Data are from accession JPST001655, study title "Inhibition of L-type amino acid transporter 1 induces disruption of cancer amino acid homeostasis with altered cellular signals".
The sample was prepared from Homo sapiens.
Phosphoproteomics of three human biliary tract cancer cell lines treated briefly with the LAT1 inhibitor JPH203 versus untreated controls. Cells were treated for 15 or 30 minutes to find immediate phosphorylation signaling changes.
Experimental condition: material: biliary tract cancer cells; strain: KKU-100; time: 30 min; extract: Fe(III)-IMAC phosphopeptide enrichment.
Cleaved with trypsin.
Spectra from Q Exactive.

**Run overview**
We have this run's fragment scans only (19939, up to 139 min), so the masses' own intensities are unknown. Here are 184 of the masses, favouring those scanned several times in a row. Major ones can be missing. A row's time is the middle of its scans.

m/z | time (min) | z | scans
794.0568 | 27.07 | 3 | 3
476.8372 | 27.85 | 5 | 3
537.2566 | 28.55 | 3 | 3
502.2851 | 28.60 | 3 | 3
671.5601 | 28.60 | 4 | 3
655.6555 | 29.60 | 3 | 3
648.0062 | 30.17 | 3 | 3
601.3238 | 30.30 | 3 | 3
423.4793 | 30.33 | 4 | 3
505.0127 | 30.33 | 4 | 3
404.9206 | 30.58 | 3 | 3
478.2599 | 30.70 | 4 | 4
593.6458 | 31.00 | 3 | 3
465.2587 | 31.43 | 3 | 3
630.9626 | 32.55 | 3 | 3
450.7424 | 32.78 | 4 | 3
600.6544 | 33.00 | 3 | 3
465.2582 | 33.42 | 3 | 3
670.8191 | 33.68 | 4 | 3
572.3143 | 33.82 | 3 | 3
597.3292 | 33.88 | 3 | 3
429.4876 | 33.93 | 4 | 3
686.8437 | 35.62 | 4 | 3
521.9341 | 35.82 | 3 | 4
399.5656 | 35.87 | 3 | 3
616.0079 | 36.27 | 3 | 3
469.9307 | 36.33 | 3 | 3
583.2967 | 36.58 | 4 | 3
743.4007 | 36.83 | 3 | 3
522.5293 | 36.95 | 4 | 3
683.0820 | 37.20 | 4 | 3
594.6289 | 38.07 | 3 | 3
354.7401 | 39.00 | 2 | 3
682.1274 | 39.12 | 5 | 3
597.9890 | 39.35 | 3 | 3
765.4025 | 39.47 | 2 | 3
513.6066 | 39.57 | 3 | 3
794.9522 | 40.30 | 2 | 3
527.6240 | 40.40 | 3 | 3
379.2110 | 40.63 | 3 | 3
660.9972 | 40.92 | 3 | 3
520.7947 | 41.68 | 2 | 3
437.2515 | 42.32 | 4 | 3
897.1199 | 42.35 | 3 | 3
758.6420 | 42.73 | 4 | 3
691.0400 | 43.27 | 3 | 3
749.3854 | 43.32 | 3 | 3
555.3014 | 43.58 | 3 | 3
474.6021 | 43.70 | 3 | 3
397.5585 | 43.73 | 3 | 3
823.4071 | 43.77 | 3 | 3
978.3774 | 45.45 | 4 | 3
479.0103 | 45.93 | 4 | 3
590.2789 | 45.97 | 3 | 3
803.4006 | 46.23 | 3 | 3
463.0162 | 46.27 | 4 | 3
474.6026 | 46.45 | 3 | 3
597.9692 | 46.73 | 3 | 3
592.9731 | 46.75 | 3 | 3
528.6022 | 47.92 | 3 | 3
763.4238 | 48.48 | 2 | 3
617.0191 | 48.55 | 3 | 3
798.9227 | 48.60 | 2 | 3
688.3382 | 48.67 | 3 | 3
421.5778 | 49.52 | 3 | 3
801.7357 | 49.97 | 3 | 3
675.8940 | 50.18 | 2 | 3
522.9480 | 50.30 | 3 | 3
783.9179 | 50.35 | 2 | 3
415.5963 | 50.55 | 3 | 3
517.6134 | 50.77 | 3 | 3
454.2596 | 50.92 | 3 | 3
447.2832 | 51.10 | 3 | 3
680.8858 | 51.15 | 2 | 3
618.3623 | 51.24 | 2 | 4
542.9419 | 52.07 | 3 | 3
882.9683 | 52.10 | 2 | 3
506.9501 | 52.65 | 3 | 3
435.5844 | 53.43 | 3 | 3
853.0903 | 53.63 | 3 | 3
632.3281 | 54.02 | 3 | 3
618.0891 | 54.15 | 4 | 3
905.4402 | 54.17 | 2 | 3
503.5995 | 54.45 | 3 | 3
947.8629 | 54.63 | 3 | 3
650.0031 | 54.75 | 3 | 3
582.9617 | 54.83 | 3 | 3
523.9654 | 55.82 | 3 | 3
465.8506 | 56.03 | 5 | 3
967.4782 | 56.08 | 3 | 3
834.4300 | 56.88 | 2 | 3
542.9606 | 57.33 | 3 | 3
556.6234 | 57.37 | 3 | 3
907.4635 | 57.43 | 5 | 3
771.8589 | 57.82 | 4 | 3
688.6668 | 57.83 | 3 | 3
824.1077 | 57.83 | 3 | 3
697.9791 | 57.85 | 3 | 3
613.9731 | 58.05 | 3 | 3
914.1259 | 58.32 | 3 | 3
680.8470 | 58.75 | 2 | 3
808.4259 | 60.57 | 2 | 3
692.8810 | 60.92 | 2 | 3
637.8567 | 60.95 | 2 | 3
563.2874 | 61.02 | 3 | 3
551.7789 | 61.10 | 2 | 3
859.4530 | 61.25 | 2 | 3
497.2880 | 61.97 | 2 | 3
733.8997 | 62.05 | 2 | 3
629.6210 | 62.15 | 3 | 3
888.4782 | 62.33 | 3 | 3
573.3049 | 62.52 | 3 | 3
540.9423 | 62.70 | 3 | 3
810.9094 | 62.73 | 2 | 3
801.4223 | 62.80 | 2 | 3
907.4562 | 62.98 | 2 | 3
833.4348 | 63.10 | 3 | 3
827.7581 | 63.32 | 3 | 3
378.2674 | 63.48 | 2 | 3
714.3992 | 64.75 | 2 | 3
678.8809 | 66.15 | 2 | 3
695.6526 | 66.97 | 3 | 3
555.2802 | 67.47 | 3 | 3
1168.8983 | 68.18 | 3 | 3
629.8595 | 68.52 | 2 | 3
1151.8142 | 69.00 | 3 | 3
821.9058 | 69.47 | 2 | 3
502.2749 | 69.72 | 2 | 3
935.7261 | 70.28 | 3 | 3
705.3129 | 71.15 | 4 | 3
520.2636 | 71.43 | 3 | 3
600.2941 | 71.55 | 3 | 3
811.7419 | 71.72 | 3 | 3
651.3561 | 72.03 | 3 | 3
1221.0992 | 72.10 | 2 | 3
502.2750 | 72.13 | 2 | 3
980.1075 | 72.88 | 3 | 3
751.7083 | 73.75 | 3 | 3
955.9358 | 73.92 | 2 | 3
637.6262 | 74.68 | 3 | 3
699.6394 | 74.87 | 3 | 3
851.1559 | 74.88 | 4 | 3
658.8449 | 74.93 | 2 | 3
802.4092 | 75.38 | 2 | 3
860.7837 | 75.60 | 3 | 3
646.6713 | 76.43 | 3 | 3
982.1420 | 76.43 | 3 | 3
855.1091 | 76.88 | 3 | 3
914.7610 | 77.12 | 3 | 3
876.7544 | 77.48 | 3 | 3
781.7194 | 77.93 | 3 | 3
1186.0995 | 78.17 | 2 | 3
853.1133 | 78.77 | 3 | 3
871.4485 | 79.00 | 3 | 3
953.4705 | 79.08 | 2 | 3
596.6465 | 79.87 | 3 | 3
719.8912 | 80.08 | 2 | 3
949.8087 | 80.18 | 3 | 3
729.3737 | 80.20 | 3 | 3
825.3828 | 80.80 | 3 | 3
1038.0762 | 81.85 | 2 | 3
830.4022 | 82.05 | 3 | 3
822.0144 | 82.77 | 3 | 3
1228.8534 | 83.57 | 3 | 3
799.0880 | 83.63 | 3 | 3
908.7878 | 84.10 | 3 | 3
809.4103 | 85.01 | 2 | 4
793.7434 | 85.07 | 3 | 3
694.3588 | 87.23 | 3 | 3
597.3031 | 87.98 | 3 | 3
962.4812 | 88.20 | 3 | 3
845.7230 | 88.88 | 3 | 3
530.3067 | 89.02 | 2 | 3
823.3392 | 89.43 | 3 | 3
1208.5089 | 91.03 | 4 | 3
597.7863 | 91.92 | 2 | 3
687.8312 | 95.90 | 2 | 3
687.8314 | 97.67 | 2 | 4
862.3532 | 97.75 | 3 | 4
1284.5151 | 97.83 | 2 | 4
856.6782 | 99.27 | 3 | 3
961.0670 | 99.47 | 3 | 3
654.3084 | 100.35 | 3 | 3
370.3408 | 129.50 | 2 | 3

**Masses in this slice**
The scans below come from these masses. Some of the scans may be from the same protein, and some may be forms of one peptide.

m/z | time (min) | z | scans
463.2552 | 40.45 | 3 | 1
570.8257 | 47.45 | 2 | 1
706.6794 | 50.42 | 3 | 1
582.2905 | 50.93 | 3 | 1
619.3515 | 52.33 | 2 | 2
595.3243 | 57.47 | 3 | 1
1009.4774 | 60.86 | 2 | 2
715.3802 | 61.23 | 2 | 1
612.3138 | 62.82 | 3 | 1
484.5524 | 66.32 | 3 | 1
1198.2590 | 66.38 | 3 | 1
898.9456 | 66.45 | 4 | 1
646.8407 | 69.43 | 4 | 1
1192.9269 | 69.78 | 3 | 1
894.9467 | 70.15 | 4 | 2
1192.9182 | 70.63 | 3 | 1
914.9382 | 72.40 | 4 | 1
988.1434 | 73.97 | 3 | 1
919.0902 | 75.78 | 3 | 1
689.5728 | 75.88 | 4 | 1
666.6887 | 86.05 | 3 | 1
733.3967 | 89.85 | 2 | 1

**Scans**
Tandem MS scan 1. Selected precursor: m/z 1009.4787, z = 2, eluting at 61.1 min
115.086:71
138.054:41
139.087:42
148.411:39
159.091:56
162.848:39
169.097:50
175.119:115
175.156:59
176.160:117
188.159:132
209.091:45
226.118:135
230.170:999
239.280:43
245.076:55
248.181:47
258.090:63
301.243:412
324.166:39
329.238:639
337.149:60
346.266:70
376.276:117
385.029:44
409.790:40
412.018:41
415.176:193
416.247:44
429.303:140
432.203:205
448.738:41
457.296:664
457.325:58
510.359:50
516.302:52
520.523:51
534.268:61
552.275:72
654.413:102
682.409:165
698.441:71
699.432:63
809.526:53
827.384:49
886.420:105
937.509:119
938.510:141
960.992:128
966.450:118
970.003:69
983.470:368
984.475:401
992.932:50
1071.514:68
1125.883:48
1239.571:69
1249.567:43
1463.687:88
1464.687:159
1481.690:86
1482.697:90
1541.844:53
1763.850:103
Putative peptide: [TMT6plex]-VQPQWS[Phospho]PPAGTQPC[Carbamidomethyl]R (very high, 99%)
From: Cysteine--tRNA ligase, cytoplasmic (CARS1, P49589)
What each peak is:
159.091 → immonium W
169.097 → internal-PA
175.119 → y1
226.118 → internal-QP
230.170 → intact tag
258.090 → internal-PC[Carbamidomethyl]
301.243 → a1
329.238 → b1
415.176 → y3-NH3
429.303 → a2
432.203 → y3
457.296 → b2
552.275 → internal-PPAGTQ
654.413 → a4
682.409 → b4
886.420 → y8
937.509 → b6-H3PO4
938.510 → b6-H3PO4 13C
966.450 → y9-NH3
983.470 → y9
984.475 → y9 13C
1463.687 → y13-H3PO4

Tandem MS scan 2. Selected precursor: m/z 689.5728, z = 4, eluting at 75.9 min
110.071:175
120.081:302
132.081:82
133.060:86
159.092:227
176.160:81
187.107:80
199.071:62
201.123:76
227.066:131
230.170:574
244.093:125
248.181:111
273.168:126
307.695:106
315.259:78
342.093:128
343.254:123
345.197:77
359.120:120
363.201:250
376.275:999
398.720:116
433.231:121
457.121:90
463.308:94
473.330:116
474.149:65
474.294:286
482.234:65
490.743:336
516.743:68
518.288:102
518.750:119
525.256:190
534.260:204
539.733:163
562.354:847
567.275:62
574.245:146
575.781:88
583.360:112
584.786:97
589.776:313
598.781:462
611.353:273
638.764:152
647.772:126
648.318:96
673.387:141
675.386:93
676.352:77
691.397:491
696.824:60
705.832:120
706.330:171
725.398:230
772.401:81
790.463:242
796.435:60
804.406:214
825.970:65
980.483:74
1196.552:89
Putative peptide: [TMT6plex]-LMHNAS[Phospho]DSEVDQDDVVEWK[TMT6plex] (very high, 99%)
From: Activity-dependent neuroprotector homeobox protein (ADNP, Q9H2P0)
What each peak is:
110.071 → immonium H
159.092 → immonium W
230.170 → intact tag
244.093 → internal-DQ
273.168 → y2-NH3 2+
315.259 → a1
343.254 → b1
359.120 → internal-DQD
363.201 → b4 2+
376.275 → y1
398.720 → b5 2+
433.231 → b6-H3PO4 2+
474.149 → internal-DQDD
474.294 → b2
490.743 → b7-H3PO4 2+
534.260 → b8-H3PO4 2+
539.733 → b7 2+
562.354 → y2
574.245 → b8-H2O 2+
583.360 → a3
598.781 → b9-H3PO4 2+
611.353 → b3
638.764 → b9-H2O 2+
647.772 → b9 2+
648.318 → b10-H3PO4 2+
673.387 → y3-H2O
691.397 → y3
705.832 → b11-H3PO4 2+
706.330 → b11-H3PO4 2+ 13C
725.398 → b4
790.463 → y4
796.435 → b5
980.483 → b7-H3PO4
1196.552 → b9-H3PO4

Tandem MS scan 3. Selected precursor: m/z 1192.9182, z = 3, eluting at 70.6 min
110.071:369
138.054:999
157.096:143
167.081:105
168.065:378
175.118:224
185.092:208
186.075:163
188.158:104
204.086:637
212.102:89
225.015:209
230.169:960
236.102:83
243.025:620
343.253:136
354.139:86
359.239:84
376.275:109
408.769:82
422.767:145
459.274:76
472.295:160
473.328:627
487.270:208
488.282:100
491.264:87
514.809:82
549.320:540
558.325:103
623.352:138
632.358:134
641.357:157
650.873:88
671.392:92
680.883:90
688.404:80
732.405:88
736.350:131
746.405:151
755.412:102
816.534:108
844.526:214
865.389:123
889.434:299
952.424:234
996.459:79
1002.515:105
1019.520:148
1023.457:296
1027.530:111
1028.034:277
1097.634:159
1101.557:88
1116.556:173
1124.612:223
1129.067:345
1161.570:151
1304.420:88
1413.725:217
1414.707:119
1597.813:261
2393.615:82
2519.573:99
Putative peptide: [TMT6plex]-QEK[TMT6plex]PSS[Phospho]PSPMPSSTPSPSLNLGNTEEAIR (moderate, 65%); [TMT6plex]-QEK[TMT6plex]PSSPS[Phospho]PMPSSTPSPSLNLGNTEEAIR (very low, 20%)
The doubt is over which residue is modified.
From: Caveolae-associated protein 2 (CAVIN2, O95810)
What each peak is, taking the likeliest candidate:
175.118 → y1
230.169 → intact tag
359.239 → y3
422.767 → b3 2+
459.274 → a2
487.270 → b2
488.282 → y4
514.809 → b5 2+
549.320 → b6-H3PO4 2+
641.357 → b8-H3PO4 2+
671.392 → internal-EK[TMT6plex]PS
755.412 → b10-H3PO4 2+
816.534 → a3
844.526 → b3
889.434 → y8
1002.515 → y9
1097.634 → b6-H3PO4
1116.556 → y10
1413.725 → y13
1597.813 → y15

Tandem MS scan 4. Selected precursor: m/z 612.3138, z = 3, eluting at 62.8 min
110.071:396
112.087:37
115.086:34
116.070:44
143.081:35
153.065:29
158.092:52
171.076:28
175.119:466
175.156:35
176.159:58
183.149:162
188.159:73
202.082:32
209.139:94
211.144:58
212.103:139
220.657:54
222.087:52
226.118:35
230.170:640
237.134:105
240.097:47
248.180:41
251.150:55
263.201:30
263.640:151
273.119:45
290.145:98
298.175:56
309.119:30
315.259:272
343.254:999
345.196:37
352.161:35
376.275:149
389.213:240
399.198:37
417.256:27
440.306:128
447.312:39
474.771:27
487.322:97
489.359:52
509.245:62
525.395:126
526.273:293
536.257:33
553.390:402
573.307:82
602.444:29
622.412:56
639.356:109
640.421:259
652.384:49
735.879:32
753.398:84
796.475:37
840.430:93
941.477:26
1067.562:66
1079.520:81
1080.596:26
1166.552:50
Putative peptide: [TMT6plex]-LPISSS[Phospho]TSNLHVDR (moderate, 65%); [TMT6plex]-LPISS[Phospho]STSNLHVDR (very low, 25%)
The doubt is over which residue is modified.
From: Tetratricopeptide repeat protein 7B (TTC7B, Q86TV6)
What each peak is, taking the likeliest candidate:
110.071 → immonium H
112.087 → immonium R-NH3
158.092 → y1-NH3
175.119 → y1
183.149 → internal-PI-CO
202.082 → internal-SN
209.139 → internal-HV-CO
211.144 → internal-PI
230.170 → intact tag
237.134 → internal-HV
251.150 → internal-LH
263.640 → y4 2+
273.119 → y2-NH3
290.145 → y2
298.175 → internal-PIS
315.259 → a1
343.254 → b1
352.161 → internal-HVD
389.213 → y3
440.306 → b2
509.245 → y4-NH3
525.395 → a3
526.273 → y4
553.390 → b3
622.412 → b4-H2O
639.356 → y5
640.421 → b4
753.398 → y6
796.475 → b6-H3PO4
840.430 → y7
941.477 → y8

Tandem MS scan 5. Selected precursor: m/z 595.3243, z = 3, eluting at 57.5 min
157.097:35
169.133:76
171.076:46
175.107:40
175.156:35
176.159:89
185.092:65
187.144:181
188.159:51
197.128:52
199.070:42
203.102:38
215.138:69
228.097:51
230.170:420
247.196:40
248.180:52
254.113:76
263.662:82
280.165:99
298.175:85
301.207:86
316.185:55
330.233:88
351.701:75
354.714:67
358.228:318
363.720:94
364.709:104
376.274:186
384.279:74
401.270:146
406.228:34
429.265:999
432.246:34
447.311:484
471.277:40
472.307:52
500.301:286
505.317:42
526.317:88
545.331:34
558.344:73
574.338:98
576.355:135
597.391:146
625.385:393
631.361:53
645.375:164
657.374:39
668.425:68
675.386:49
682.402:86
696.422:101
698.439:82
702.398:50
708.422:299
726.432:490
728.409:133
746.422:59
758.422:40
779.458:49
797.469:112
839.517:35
Putative peptide: [TMT6plex]-QAAADRRT[Phospho]VEK[TMT6plex] at M+1 (very high, 98%)
From: E3 ubiquitin-protein ligase CBL-B (CBLB, Q13191)
What each peak is:
230.170 → intact tag
330.233 → a1
358.228 → b1
376.274 → y1
401.270 → a2
429.265 → b2
472.307 → a3
500.301 → b3
505.317 → y2

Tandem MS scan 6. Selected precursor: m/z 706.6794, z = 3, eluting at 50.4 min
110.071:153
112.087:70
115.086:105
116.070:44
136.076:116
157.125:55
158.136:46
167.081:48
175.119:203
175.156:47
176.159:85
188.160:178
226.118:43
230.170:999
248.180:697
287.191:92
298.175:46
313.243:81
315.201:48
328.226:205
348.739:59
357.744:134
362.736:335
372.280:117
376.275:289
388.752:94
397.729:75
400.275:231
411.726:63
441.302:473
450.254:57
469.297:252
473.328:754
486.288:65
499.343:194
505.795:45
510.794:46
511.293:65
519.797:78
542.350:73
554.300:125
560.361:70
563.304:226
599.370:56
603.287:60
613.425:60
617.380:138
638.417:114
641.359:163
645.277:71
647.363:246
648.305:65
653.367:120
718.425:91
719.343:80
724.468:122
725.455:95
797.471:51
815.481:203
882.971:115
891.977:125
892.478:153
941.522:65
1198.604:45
Putative peptide: [TMT6plex]-GIVRS[Phospho]PC[Carbamidomethyl]GS[Phospho]PTGSPK[TMT6plex] (very high, 99%)
From: E3 ubiquitin-protein ligase CBL-B (CBLB, Q13191)
What each peak is:
112.087 → immonium R-NH3
230.170 → intact tag
287.191 → b1
328.226 → b4 2+
362.736 → b5-H3PO4 2+
372.280 → a2
376.275 → y1
400.275 → b2
411.726 → b5 2+
473.328 → y2
499.343 → b3
542.350 → y3-H2O
560.361 → y3
599.370 → y4-H2O
603.287 → b9-H3PO4 2+
617.380 → y4
638.417 → b4-NH3
718.425 → y5
724.468 → b5-H3PO4
797.471 → y6-H2O
815.481 → y6
941.522 → y8-H3PO4
1198.604 → y10-H3PO4

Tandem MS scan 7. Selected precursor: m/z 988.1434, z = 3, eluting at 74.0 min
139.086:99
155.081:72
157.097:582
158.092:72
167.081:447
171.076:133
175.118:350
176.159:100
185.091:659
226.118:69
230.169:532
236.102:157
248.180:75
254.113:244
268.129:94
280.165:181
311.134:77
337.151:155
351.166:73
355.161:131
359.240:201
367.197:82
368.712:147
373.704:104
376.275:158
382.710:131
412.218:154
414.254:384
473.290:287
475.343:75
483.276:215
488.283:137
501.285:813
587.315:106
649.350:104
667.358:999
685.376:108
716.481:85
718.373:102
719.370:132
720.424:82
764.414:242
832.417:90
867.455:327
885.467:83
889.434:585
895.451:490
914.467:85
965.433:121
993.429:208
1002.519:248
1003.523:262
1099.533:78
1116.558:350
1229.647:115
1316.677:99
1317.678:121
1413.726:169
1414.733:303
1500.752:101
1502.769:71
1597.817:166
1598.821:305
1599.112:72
Putative peptide: [TMT6plex]-PSSPS[Phospho]PMPSSTPSPSLNLGNTEEAIR (very high, 98%)
From: Caveolae-associated protein 2 (CAVIN2, O95810)
What each peak is:
157.097 → internal-SP-CO
158.092 → y1-NH3
167.081 → internal-SP-H2O
175.118 → y1
185.091 → internal-SP
230.169 → intact tag
359.240 → y3
412.218 → internal-PSLN
414.254 → b2
473.290 → a3
483.276 → b3-H2O
488.283 → y4
501.285 → b3
667.358 → b5-H3PO4
718.373 → y6
764.414 → b6-H3PO4
832.417 → y7
889.434 → y8
895.451 → b7-H3PO4
965.433 → a7
993.429 → b7
1002.519 → y9
1003.523 → y9 13C
1099.533 → y21 2+
1116.558 → y10
1229.647 → y11
1316.677 → y12
1317.678 → y12 13C
1413.726 → y13
1500.752 → y14
1597.817 → y15
1598.821 → y15 13C

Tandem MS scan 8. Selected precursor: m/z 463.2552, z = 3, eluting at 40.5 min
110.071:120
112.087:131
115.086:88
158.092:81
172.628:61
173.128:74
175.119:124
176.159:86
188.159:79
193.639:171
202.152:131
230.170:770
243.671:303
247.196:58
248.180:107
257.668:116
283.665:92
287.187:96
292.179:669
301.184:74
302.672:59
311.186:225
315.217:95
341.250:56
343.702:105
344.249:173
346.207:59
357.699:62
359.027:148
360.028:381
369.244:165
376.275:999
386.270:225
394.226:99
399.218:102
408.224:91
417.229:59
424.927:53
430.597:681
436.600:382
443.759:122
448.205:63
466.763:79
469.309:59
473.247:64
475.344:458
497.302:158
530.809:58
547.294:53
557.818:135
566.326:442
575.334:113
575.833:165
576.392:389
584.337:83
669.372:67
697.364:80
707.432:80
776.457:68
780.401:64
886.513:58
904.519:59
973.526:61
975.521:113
Putative peptide: [TMT6plex]-RQS[Phospho]MTVK[TMT6plex] (very high, 98%)
From: Breakpoint cluster region protein (BCR, P11274)
What each peak is:
112.087 → immonium R-NH3
193.639 → b1 2+
230.170 → intact tag
257.668 → b2 2+
292.179 → b3-H3PO4 2+
357.699 → b4-H3PO4 2+
376.275 → y1
386.270 → b1
408.224 → b5-H3PO4 2+
430.597 → precursor-H3PO4 3+
448.205 → b5-H2O 2+
475.344 → y2
497.302 → b2-NH3
576.392 → y3
707.432 → y4
776.457 → y5-H3PO4

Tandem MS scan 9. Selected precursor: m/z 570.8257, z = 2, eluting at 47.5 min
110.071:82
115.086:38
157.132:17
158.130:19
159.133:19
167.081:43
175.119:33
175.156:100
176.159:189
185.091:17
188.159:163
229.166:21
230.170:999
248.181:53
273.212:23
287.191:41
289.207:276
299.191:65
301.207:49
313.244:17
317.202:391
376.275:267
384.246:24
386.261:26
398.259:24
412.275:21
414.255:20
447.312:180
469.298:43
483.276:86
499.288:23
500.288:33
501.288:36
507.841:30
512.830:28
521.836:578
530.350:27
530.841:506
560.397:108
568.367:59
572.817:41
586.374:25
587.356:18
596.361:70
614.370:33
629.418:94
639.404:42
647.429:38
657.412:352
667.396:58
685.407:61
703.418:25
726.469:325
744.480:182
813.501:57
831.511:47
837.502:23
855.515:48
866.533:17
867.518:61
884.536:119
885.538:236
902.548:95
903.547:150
Putative peptide: no confident match

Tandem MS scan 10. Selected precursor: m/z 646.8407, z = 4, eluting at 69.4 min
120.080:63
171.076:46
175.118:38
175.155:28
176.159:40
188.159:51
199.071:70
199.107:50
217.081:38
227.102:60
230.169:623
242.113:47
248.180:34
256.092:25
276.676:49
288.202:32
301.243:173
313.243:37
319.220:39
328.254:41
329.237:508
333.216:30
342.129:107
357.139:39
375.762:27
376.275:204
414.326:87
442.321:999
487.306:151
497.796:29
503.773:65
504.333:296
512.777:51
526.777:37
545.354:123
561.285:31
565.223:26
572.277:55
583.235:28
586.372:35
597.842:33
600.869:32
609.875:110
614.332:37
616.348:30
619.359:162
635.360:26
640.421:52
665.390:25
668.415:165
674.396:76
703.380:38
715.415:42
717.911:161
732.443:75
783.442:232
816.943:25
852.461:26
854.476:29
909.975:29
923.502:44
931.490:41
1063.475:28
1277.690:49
Putative peptide: [TMT6plex]-VIPEDAS[Phospho]ESEEK[TMT6plex]LDQK[TMT6plex] (very high, 98%)
From: Activity-dependent neuroprotector homeobox protein (ADNP, Q9H2P0)
What each peak is:
199.071 → internal-ES-H2O
199.107 → internal-PE-CO
217.081 → internal-ES
227.102 → internal-PE
230.169 → intact tag
301.243 → a1
329.237 → b1
342.129 → internal-PED
376.275 → y1
414.326 → a2
442.321 → b2
487.306 → y2-NH3
504.333 → y2
545.354 → y5 2+
586.372 → internal-K[TMT6plex]LD
600.869 → y6-H2O 2+
609.875 → y6 2+
616.348 → internal-EEK[TMT6plex]
619.359 → y3
640.421 → a4
665.390 → y7-H2O 2+
668.415 → b4
674.396 → y7 2+
703.380 → internal-SEEK[TMT6plex]
715.415 → y4-NH3
717.911 → y8 2+
732.443 → y4
783.442 → b5
816.943 → y10-H3PO4 2+
852.461 → y11-H3PO4 2+
854.476 → b6
909.975 → y12-H3PO4 2+
923.502 → b7-H3PO4

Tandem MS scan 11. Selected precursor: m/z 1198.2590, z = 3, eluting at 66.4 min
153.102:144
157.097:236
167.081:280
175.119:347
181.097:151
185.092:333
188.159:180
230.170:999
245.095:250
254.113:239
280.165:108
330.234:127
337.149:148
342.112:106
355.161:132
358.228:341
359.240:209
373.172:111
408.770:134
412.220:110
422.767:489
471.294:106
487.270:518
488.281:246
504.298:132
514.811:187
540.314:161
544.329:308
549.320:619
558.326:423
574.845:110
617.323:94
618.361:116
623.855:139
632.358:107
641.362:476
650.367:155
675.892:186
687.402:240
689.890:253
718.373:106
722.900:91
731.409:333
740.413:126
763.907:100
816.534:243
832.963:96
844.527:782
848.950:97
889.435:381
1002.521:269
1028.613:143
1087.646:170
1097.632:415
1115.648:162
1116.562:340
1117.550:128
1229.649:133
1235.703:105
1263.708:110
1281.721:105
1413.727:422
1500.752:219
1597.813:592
Compared with scan 7, this peptide measures about 630.35 Da heavier. Recurring here: scan 7's y6, y8, y9, y10, y11, y13, y14 and y15.
Putative peptide: [TMT6plex]-QEK[TMT6plex]PSSPS[Phospho]PM[Oxidation]PSSTPSPSLNLGNTEEAIR (moderate, 70%); [TMT6plex]-QEK[TMT6plex]PSSPSPM[Oxidation]PSST[Phospho]PSPSLNLGNTEEAIR (very low, 15%); [TMT6plex]-QEK[TMT6plex]PSS[Phospho]PSPM[Oxidation]PSSTPSPSLNLGNTEEAIR (very low, 5%)
The doubt is over which residue is modified.
From: Caveolae-associated protein 2 (CAVIN2, O95810)
What each peak is, taking the likeliest candidate:
157.097 → internal-PS-CO
167.081 → internal-PS-H2O
175.119 → y1
185.092 → internal-PS
230.170 → intact tag
245.095 → internal-PM[Oxidation]
330.234 → a1
358.228 → b1
359.240 → y3
373.172 → internal-PSST
412.220 → internal-PSLN
422.767 → b3 2+
471.294 → b4 2+
487.270 → b2
488.281 → y4
514.811 → b5 2+
549.320 → b6-H2O 2+
558.326 → b6 2+
617.323 → y5
641.362 → b8-H3PO4 2+
689.890 → b9-H3PO4 2+
718.373 → y6
816.534 → a3
844.527 → b3
889.435 → y8
1002.521 → y9
1028.613 → b5
1087.646 → a6
1097.632 → b6-H2O
1115.648 → b6
1116.562 → y10
1229.649 → y11
1281.721 → b8-H3PO4
1413.727 → y13
1500.752 → y14
1597.813 → y15

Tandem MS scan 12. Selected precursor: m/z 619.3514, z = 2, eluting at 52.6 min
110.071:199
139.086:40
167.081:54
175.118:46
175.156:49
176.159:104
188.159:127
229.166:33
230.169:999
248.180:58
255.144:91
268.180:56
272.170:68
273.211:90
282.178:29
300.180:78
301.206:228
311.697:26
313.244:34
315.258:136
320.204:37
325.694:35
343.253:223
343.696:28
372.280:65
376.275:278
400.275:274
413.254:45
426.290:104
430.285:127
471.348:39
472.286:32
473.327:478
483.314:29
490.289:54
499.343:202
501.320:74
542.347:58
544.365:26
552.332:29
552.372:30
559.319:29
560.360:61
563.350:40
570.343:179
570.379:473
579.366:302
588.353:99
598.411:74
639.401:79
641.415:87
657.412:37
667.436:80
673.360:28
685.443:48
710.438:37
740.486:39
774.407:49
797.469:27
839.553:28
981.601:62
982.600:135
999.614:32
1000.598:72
Putative peptide: [TMT6plex]-LSAS[Phospho]PPK[TMT6plex] (very high, 99%)
From: Ubiquitin carboxyl-terminal hydrolase 33 (USP33, Q8TEY7)
What each peak is:
230.169 → intact tag
315.258 → a1
320.204 → y4-H3PO4 2+
343.253 → b1
376.275 → y1
430.285 → b2
473.327 → y2
483.314 → b3-H2O
501.320 → b3
552.372 → y3-H2O
570.343 → b4-H3PO4
570.379 → y3
639.401 → y4-H3PO4
710.438 → y5-H3PO4
797.469 → y6-H3PO4

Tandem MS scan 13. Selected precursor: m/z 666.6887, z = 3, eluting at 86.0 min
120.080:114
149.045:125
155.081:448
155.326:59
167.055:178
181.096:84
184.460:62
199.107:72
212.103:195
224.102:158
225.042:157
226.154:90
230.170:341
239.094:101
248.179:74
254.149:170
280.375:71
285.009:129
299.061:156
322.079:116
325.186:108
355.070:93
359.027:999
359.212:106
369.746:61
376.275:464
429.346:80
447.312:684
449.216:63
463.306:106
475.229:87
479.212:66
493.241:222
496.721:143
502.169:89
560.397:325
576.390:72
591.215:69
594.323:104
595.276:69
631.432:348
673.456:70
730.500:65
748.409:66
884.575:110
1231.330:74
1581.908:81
Putative peptide: not identified

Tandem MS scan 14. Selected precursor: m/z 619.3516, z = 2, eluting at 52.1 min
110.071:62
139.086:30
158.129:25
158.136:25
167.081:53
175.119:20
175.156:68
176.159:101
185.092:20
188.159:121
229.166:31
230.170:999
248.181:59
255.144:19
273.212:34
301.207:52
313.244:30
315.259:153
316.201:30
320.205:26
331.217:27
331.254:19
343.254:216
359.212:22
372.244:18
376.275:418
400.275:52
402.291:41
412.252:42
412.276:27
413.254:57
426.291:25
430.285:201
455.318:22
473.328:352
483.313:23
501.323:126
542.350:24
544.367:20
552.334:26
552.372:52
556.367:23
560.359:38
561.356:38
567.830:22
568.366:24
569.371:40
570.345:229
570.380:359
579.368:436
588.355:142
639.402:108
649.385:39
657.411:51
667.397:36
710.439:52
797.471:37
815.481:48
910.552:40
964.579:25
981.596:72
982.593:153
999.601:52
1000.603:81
The same precursor as scan 12. The peaks in common include scan 12's b1, b2, b3, y1, y2 and y3.
Putative peptide: [TMT6plex]-LSAS[Phospho]PPK[TMT6plex] (very high, 99%)
From: Ubiquitin carboxyl-terminal hydrolase 33 (USP33, Q8TEY7)
What each peak is:
230.170 → intact tag
315.259 → a1
320.205 → y4-H3PO4 2+
343.254 → b1
376.275 → y1
402.291 → a2
412.276 → b2-H2O
430.285 → b2
455.318 → y2-H2O
473.328 → y2
483.313 → b3-H2O
501.323 → b3
552.372 → y3-H2O
570.345 → b4-H3PO4
570.380 → y3
639.402 → y4-H3PO4
667.397 → b5-H3PO4
710.439 → y5-H3PO4
797.471 → y6-H3PO4

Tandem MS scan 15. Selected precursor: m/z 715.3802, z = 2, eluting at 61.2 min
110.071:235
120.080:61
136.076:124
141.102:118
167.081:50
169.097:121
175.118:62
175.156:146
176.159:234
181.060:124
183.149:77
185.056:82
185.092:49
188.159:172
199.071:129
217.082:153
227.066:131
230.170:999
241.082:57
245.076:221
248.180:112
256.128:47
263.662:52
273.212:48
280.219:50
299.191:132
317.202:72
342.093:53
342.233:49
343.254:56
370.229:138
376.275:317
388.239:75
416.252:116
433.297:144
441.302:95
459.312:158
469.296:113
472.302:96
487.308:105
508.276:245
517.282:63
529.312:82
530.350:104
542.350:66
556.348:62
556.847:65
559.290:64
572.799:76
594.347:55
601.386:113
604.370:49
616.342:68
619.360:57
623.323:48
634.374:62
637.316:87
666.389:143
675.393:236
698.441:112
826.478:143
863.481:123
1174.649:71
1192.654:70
Putative peptide: [TMT6plex]-S[Phospho]AVFPGEGK[TMT6plex] (high, 90%)
From: Pleckstrin homology domain-containing family A member 6 (PLEKHA6, Q9Y2H5)
What each peak is:
120.080 → immonium F
230.170 → intact tag
370.229 → b2-H3PO4
376.275 → y1
433.297 → y2
469.296 → b3-H3PO4
619.360 → y4
666.389 → precursor-H3PO4 2+
863.481 → y6

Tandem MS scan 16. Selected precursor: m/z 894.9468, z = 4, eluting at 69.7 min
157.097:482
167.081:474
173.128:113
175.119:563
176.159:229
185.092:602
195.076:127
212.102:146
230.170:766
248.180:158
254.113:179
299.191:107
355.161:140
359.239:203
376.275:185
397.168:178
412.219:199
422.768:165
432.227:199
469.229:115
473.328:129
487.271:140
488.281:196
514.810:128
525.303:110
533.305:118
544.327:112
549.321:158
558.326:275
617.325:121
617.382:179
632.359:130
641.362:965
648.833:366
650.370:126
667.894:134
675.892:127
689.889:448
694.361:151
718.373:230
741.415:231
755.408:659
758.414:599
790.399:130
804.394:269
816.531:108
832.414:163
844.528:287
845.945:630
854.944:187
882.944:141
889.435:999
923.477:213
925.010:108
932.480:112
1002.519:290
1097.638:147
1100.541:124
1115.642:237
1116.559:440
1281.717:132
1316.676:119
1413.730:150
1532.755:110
Against scan 7, the neutral mass is about 614.35 Da heavier. The peaks in common include scan 7's y4, y6, y7, y8, y9, y10, y12 and y13. Shifted by that mass: scan 7's b3 to 1115.642 (b6 here).
Putative peptide: [TMT6plex]-QEK[TMT6plex]PSSPS[Phospho]PMPSSTPSPSLNLGNTEEAIR (high, 85%); [TMT6plex]-QEK[TMT6plex]PSS[Phospho]PSPMPSSTPSPSLNLGNTEEAIR (very low, 10%)
The doubt is over which residue is modified.
From: Caveolae-associated protein 2 (CAVIN2, O95810)
What each peak is, taking the likeliest candidate:
157.097 → internal-PS-CO
167.081 → internal-PS-H2O
175.119 → y1
185.092 → internal-PS
230.170 → intact tag
359.239 → y3
412.219 → internal-PSLN
422.768 → b3 2+
487.271 → b2
488.281 → y4
514.810 → b5 2+
525.303 → internal-PSLNL
549.321 → b6-H2O 2+
558.326 → b6 2+
617.325 → y5
641.362 → b8-H3PO4 2+
689.889 → b9-H3PO4 2+
718.373 → y6
755.408 → b10-H3PO4 2+
790.399 → y15-H2O 2+
804.394 → b10 2+
816.531 → a3
832.414 → y7
844.528 → b3
889.435 → y8
1002.519 → y9
1097.638 → b6-H2O
1115.642 → b6
1116.559 → y10
1281.717 → b8-H3PO4
1316.676 → y12
1413.730 → y13

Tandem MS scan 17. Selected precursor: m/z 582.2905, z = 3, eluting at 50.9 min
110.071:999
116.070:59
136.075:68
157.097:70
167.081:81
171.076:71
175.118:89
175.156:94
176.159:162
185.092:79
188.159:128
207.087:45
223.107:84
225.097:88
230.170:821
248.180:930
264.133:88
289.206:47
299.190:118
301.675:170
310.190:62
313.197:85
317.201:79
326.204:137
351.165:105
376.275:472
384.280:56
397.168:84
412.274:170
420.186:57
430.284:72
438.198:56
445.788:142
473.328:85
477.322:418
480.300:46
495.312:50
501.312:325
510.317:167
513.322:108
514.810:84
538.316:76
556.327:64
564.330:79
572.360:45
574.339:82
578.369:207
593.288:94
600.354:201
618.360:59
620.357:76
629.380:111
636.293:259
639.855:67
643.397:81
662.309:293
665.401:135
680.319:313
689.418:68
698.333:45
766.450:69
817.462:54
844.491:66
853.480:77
Putative peptide: none found

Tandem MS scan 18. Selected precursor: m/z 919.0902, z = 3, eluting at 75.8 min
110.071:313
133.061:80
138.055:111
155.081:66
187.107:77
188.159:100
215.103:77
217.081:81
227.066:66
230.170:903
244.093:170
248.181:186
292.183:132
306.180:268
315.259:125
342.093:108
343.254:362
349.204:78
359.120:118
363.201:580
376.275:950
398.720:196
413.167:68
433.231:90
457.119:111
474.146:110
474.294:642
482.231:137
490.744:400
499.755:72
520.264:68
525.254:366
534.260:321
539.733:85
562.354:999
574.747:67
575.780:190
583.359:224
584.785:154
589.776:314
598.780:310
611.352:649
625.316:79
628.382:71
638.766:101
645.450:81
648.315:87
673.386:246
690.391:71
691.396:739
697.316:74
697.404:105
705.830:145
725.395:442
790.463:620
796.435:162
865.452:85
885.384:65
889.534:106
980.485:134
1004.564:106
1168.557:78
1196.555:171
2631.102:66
The same neutral mass as scan 2, at another charge and at about the same time. Recurring here: scan 2's b4 2+, b5, b5 2+, b7 2+, y1, y2, y3 and y4.
Putative peptide: [TMT6plex]-LMHNAS[Phospho]DSEVDQDDVVEWK[TMT6plex] (very high, 99%)
From: Activity-dependent neuroprotector homeobox protein (ADNP, Q9H2P0)
What each peak is:
110.071 → immonium H
187.107 → internal-VD-CO
215.103 → internal-VD
217.081 → internal-SE
230.170 → intact tag
244.093 → internal-DQ
306.180 → b3 2+
315.259 → a1
343.254 → b1
359.120 → internal-DQD
363.201 → b4 2+
376.275 → y1
398.720 → b5 2+
433.231 → b6-H3PO4 2+
474.146 → internal-DQDD
474.294 → b2
490.744 → b7-H3PO4 2+
534.260 → b8-H3PO4 2+
539.733 → b7 2+
562.354 → y2
583.359 → a3
598.780 → b9-H3PO4 2+
611.352 → b3
638.766 → b9-H2O 2+
648.315 → b10-H3PO4 2+
673.386 → y3-H2O
691.396 → y3
697.404 → a4
705.830 → b11-H3PO4 2+
725.395 → b4
790.463 → y4
796.435 → b5
865.452 → b6-H3PO4
889.534 → y5
980.485 → b7-H3PO4
1004.564 → y6
1196.555 → b9-H3PO4

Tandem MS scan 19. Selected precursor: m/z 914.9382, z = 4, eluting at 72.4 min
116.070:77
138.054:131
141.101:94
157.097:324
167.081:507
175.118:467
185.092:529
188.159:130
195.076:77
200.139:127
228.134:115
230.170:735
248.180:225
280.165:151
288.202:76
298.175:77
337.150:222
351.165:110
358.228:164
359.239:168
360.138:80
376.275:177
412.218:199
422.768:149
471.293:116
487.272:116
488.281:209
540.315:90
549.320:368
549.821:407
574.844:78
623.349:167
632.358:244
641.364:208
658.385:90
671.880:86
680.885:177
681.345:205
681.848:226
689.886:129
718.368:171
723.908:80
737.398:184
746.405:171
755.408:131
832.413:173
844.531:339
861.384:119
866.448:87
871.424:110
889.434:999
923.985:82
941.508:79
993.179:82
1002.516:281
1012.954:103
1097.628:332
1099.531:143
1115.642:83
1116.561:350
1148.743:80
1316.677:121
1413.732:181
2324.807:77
Putative peptide: [TMT6plex]-QEK[TMT6plex]PSS[Phospho]PSPMPSSTPS[Phospho]PSLNLGNTEEAIR (very low, 20%); [TMT6plex]-QEK[TMT6plex]PSSPS[Phospho]PMPSSTPS[Phospho]PSLNLGNTEEAIR (very low, 15%); [TMT6plex]-QEK[TMT6plex]PSS[Phospho]PSPMPSST[Phospho]PSPSLNLGNTEEAIR (very low, 15%); [TMT6plex]-QEK[TMT6plex]PSSPS[Phospho]PMPSST[Phospho]PSPSLNLGNTEEAIR (very low, 15%)
The doubt is over which residue is modified.
From: Caveolae-associated protein 2 (CAVIN2, O95810), if the peptide is right
What each peak is, taking the likeliest candidate:
157.097 → internal-PS-CO
167.081 → internal-PS-H2O
175.118 → y1
185.092 → internal-PS
200.139 → internal-LN-CO
228.134 → internal-LN
230.170 → intact tag
280.165 → internal-PSL-H2O
288.202 → y2
298.175 → internal-PSL
358.228 → b1
359.239 → y3
360.138 → internal-TEE
412.218 → internal-PSLN
422.768 → b3 2+
471.293 → b4 2+
487.272 → b2
488.281 → y4
549.320 → b6-H3PO4 2+
549.821 → b6-H3PO4 2+ 13C
641.364 → b8-H3PO4 2+
681.345 → b8-H2O 2+
681.848 → b8-H2O 2+ 13C
689.886 → b9-H3PO4 2+
718.368 → y6
755.408 → b10-H3PO4 2+
832.413 → y7
844.531 → b3
871.424 → y8-H2O
889.434 → y8
1002.516 → y9
1097.628 → b6-H3PO4
1099.531 → y10-NH3
1116.561 → y10
1316.677 → y12
1413.732 → y13

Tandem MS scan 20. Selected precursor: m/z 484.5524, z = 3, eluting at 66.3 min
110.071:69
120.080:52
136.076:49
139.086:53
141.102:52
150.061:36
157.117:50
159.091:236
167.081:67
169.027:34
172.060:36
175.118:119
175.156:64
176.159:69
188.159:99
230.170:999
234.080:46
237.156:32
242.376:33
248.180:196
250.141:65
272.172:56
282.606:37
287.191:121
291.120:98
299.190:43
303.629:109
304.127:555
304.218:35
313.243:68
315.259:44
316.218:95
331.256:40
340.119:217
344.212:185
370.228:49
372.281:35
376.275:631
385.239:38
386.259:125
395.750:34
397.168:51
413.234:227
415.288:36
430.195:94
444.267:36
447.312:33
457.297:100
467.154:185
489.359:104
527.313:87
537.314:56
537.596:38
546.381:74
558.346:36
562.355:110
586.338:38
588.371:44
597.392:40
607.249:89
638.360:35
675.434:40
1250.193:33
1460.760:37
Putative peptide: not identified

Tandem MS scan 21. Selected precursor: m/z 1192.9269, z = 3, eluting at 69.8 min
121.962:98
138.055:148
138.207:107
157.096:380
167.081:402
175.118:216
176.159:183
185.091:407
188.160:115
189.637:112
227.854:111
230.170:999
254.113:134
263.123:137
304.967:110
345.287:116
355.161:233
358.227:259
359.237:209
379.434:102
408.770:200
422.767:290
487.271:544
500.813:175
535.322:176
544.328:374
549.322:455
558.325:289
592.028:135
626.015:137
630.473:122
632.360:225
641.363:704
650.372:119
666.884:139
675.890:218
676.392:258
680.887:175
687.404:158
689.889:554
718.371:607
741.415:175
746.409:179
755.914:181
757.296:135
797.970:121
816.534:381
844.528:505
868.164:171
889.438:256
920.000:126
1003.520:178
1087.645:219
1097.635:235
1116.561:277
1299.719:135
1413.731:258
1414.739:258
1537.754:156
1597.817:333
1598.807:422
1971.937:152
Putative peptide: [TMT6plex]-QEK[TMT6plex]PSS[Phospho]PSPMPSSTPSPSLNLGNTEEAIR (low, 40%); [TMT6plex]-QEK[TMT6plex]PSSPS[Phospho]PMPSSTPSPSLNLGNTEEAIR (very low, 15%); [TMT6plex]-QEK[TMT6plex]PS[Phospho]SPSPMPSSTPSPSLNLGNTEEAIR (very low, 10%); [TMT6plex]-QEK[TMT6plex]PSSPSPMPSST[Phospho]PSPSLNLGNTEEAIR (very low, 10%)
The doubt is over which residue is modified.
From: Caveolae-associated protein 2 (CAVIN2, O95810), if the peptide is right
What each peak is, taking the likeliest candidate:
175.118 → y1
230.170 → intact tag
358.227 → b1
359.237 → y3
422.767 → b3 2+
487.271 → b2
549.322 → b6-H3PO4 2+
641.363 → b8-H3PO4 2+
689.889 → b9-H3PO4 2+
718.371 → y6
816.534 → a3
844.528 → b3
889.438 → y8
1097.635 → b6-H3PO4
1116.561 → y10
1413.731 → y13
1414.739 → y13 13C
1597.817 → y15
1598.807 → y15 13C

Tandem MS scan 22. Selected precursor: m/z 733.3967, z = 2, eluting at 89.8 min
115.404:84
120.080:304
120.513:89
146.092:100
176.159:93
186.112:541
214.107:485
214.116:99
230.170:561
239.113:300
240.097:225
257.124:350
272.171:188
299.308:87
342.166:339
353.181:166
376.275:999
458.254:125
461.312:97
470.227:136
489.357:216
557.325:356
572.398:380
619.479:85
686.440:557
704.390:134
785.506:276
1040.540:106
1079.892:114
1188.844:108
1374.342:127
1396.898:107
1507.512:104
Putative peptide: unknown

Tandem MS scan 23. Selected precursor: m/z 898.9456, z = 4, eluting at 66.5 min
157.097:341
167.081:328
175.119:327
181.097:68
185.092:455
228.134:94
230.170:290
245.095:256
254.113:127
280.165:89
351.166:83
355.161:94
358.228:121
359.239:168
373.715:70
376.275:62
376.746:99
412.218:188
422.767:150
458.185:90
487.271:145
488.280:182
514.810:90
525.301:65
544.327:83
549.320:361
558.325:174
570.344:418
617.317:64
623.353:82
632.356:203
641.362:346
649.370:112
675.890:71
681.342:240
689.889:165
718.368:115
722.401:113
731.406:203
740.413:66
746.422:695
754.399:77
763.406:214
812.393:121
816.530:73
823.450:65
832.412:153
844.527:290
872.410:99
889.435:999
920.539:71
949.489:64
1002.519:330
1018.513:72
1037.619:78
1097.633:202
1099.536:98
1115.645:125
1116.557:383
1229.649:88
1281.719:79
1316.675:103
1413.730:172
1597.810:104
Relative to scan 16, this peptide measures about 16.00 Da heavier. Recurring here: scan 16's y5, y6, y7, y8, y9, y10, y12 and y13. Shifted by that mass, divided by the ion's charge: scan 16's b10 2+ to 812.393.
Putative peptide: [TMT6plex]-QEK[TMT6plex]PSSPS[Phospho]PM[Oxidation]PSSTPSPSLNLGNTEEAIR (high, 90%); [TMT6plex]-QEK[TMT6plex]PSS[Phospho]PSPM[Oxidation]PSSTPSPSLNLGNTEEAIR (very low, 5%)
The doubt is over which residue is modified.
From: Caveolae-associated protein 2 (CAVIN2, O95810)
What each peak is, taking the likeliest candidate:
157.097 → internal-PS-CO
167.081 → internal-PS-H2O
175.119 → y1
185.092 → internal-PS
228.134 → internal-LN
230.170 → intact tag
245.095 → internal-PM[Oxidation]
358.228 → b1
359.239 → y3
412.218 → internal-PSLN
422.767 → b3 2+
487.271 → b2
488.280 → y4
514.810 → b5 2+
525.301 → internal-PSLNL
549.320 → b6-H2O 2+
558.325 → b6 2+
617.317 → y5
641.362 → b8-H3PO4 2+
681.342 → b8-H2O 2+
689.889 → b9-H3PO4 2+
718.368 → y6
763.406 → b10-H3PO4 2+
812.393 → b10 2+
816.530 → a3
832.412 → y7
844.527 → b3
872.410 → y8-NH3
889.435 → y8
949.489 → b14-H3PO4 2+
1002.519 → y9
1097.633 → b6-H2O
1099.536 → y10-NH3
1115.645 → b6
1116.557 → y10
1229.649 → y11
1281.719 → b8-H3PO4
1316.675 → y12
1413.730 → y13
1597.810 → y15

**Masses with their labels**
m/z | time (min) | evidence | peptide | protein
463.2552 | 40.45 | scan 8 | [TMT6plex]-RQS[Phospho]MTVK[TMT6plex] | BCR
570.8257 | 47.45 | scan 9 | unlabelled | -
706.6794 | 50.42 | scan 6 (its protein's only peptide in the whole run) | [TMT6plex]-GIVRS[Phospho]PC[Carbamidomethyl]GS[Phospho]PTGSPK[TMT6plex] | CBLB (rests on one peptide)
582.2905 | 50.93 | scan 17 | unlabelled | -
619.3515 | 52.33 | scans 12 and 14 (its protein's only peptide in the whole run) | [TMT6plex]-LSAS[Phospho]PPK[TMT6plex] | USP33 (rests on one peptide)
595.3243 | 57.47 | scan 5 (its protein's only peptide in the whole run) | [TMT6plex]-QAAADRRT[Phospho]VEK[TMT6plex] at M+1 | CBLB (rests on one peptide)
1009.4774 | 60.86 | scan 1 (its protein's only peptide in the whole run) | [TMT6plex]-VQPQWS[Phospho]PPAGTQPC[Carbamidomethyl]R | CARS1 (rests on one peptide)
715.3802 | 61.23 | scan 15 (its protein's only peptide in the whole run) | [TMT6plex]-S[Phospho]AVFPGEGK[TMT6plex] | PLEKHA6 (rests on one peptide)
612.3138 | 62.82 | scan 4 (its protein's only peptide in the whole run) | [TMT6plex]-LPISSS[Phospho]TSNLHVDR (site uncertain) | TTC7B (rests on one peptide)
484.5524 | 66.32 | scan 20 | unlabelled | -
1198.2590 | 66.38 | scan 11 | [TMT6plex]-QEK[TMT6plex]PSSPS[Phospho]PM[Oxidation]PSSTPSPSLNLGNTEEAIR (site uncertain) | CAVIN2
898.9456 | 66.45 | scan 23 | [TMT6plex]-QEK[TMT6plex]PSSPS[Phospho]PM[Oxidation]PSSTPSPSLNLGNTEEAIR (site uncertain) | CAVIN2
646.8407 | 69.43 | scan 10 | [TMT6plex]-VIPEDAS[Phospho]ESEEK[TMT6plex]LDQK[TMT6plex] | ADNP
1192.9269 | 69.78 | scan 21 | [TMT6plex]-QEK[TMT6plex]PSS[Phospho]PSPMPSSTPSPSLNLGNTEEAIR (only a guess) | CAVIN2, if the peptide is right
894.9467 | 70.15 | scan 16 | [TMT6plex]-QEK[TMT6plex]PSSPS[Phospho]PMPSSTPSPSLNLGNTEEAIR (site uncertain) | CAVIN2
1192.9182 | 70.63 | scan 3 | [TMT6plex]-QEK[TMT6plex]PSS[Phospho]PSPMPSSTPSPSLNLGNTEEAIR (site uncertain) | CAVIN2
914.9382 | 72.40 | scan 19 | [TMT6plex]-QEK[TMT6plex]PSS[Phospho]PSPMPSSTPS[Phospho]PSLNLGNTEEAIR (only a guess) | CAVIN2, if the peptide is right
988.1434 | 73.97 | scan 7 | [TMT6plex]-PSSPS[Phospho]PMPSSTPSPSLNLGNTEEAIR | CAVIN2
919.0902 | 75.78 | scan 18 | [TMT6plex]-LMHNAS[Phospho]DSEVDQDDVVEWK[TMT6plex] | ADNP
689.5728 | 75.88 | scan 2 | [TMT6plex]-LMHNAS[Phospho]DSEVDQDDVVEWK[TMT6plex] | ADNP
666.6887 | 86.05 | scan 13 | unlabelled | -
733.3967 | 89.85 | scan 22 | unlabelled | -

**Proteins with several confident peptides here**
- Scans 2, 10 and 18: 2 peptides of Activity-dependent neuroprotector homeobox protein (ADNP, Q9H2P0). These scans cover residues 915-930 and 948-966 of its 1102 residues.
- Scans 3, 7, 11, 16 and 23: 2 peptides of Caveolae-associated protein 2 (CAVIN2, O95810). These scans cover residues 20-48 of its 425 residues. Scans 19 and 21 may belong here too.
- Scans 5 and 6: 2 peptides of E3 ubiquitin-protein ligase CBL-B (CBLB, Q13191). These scans cover residues 38-48 and 517-531 of its 982 residues.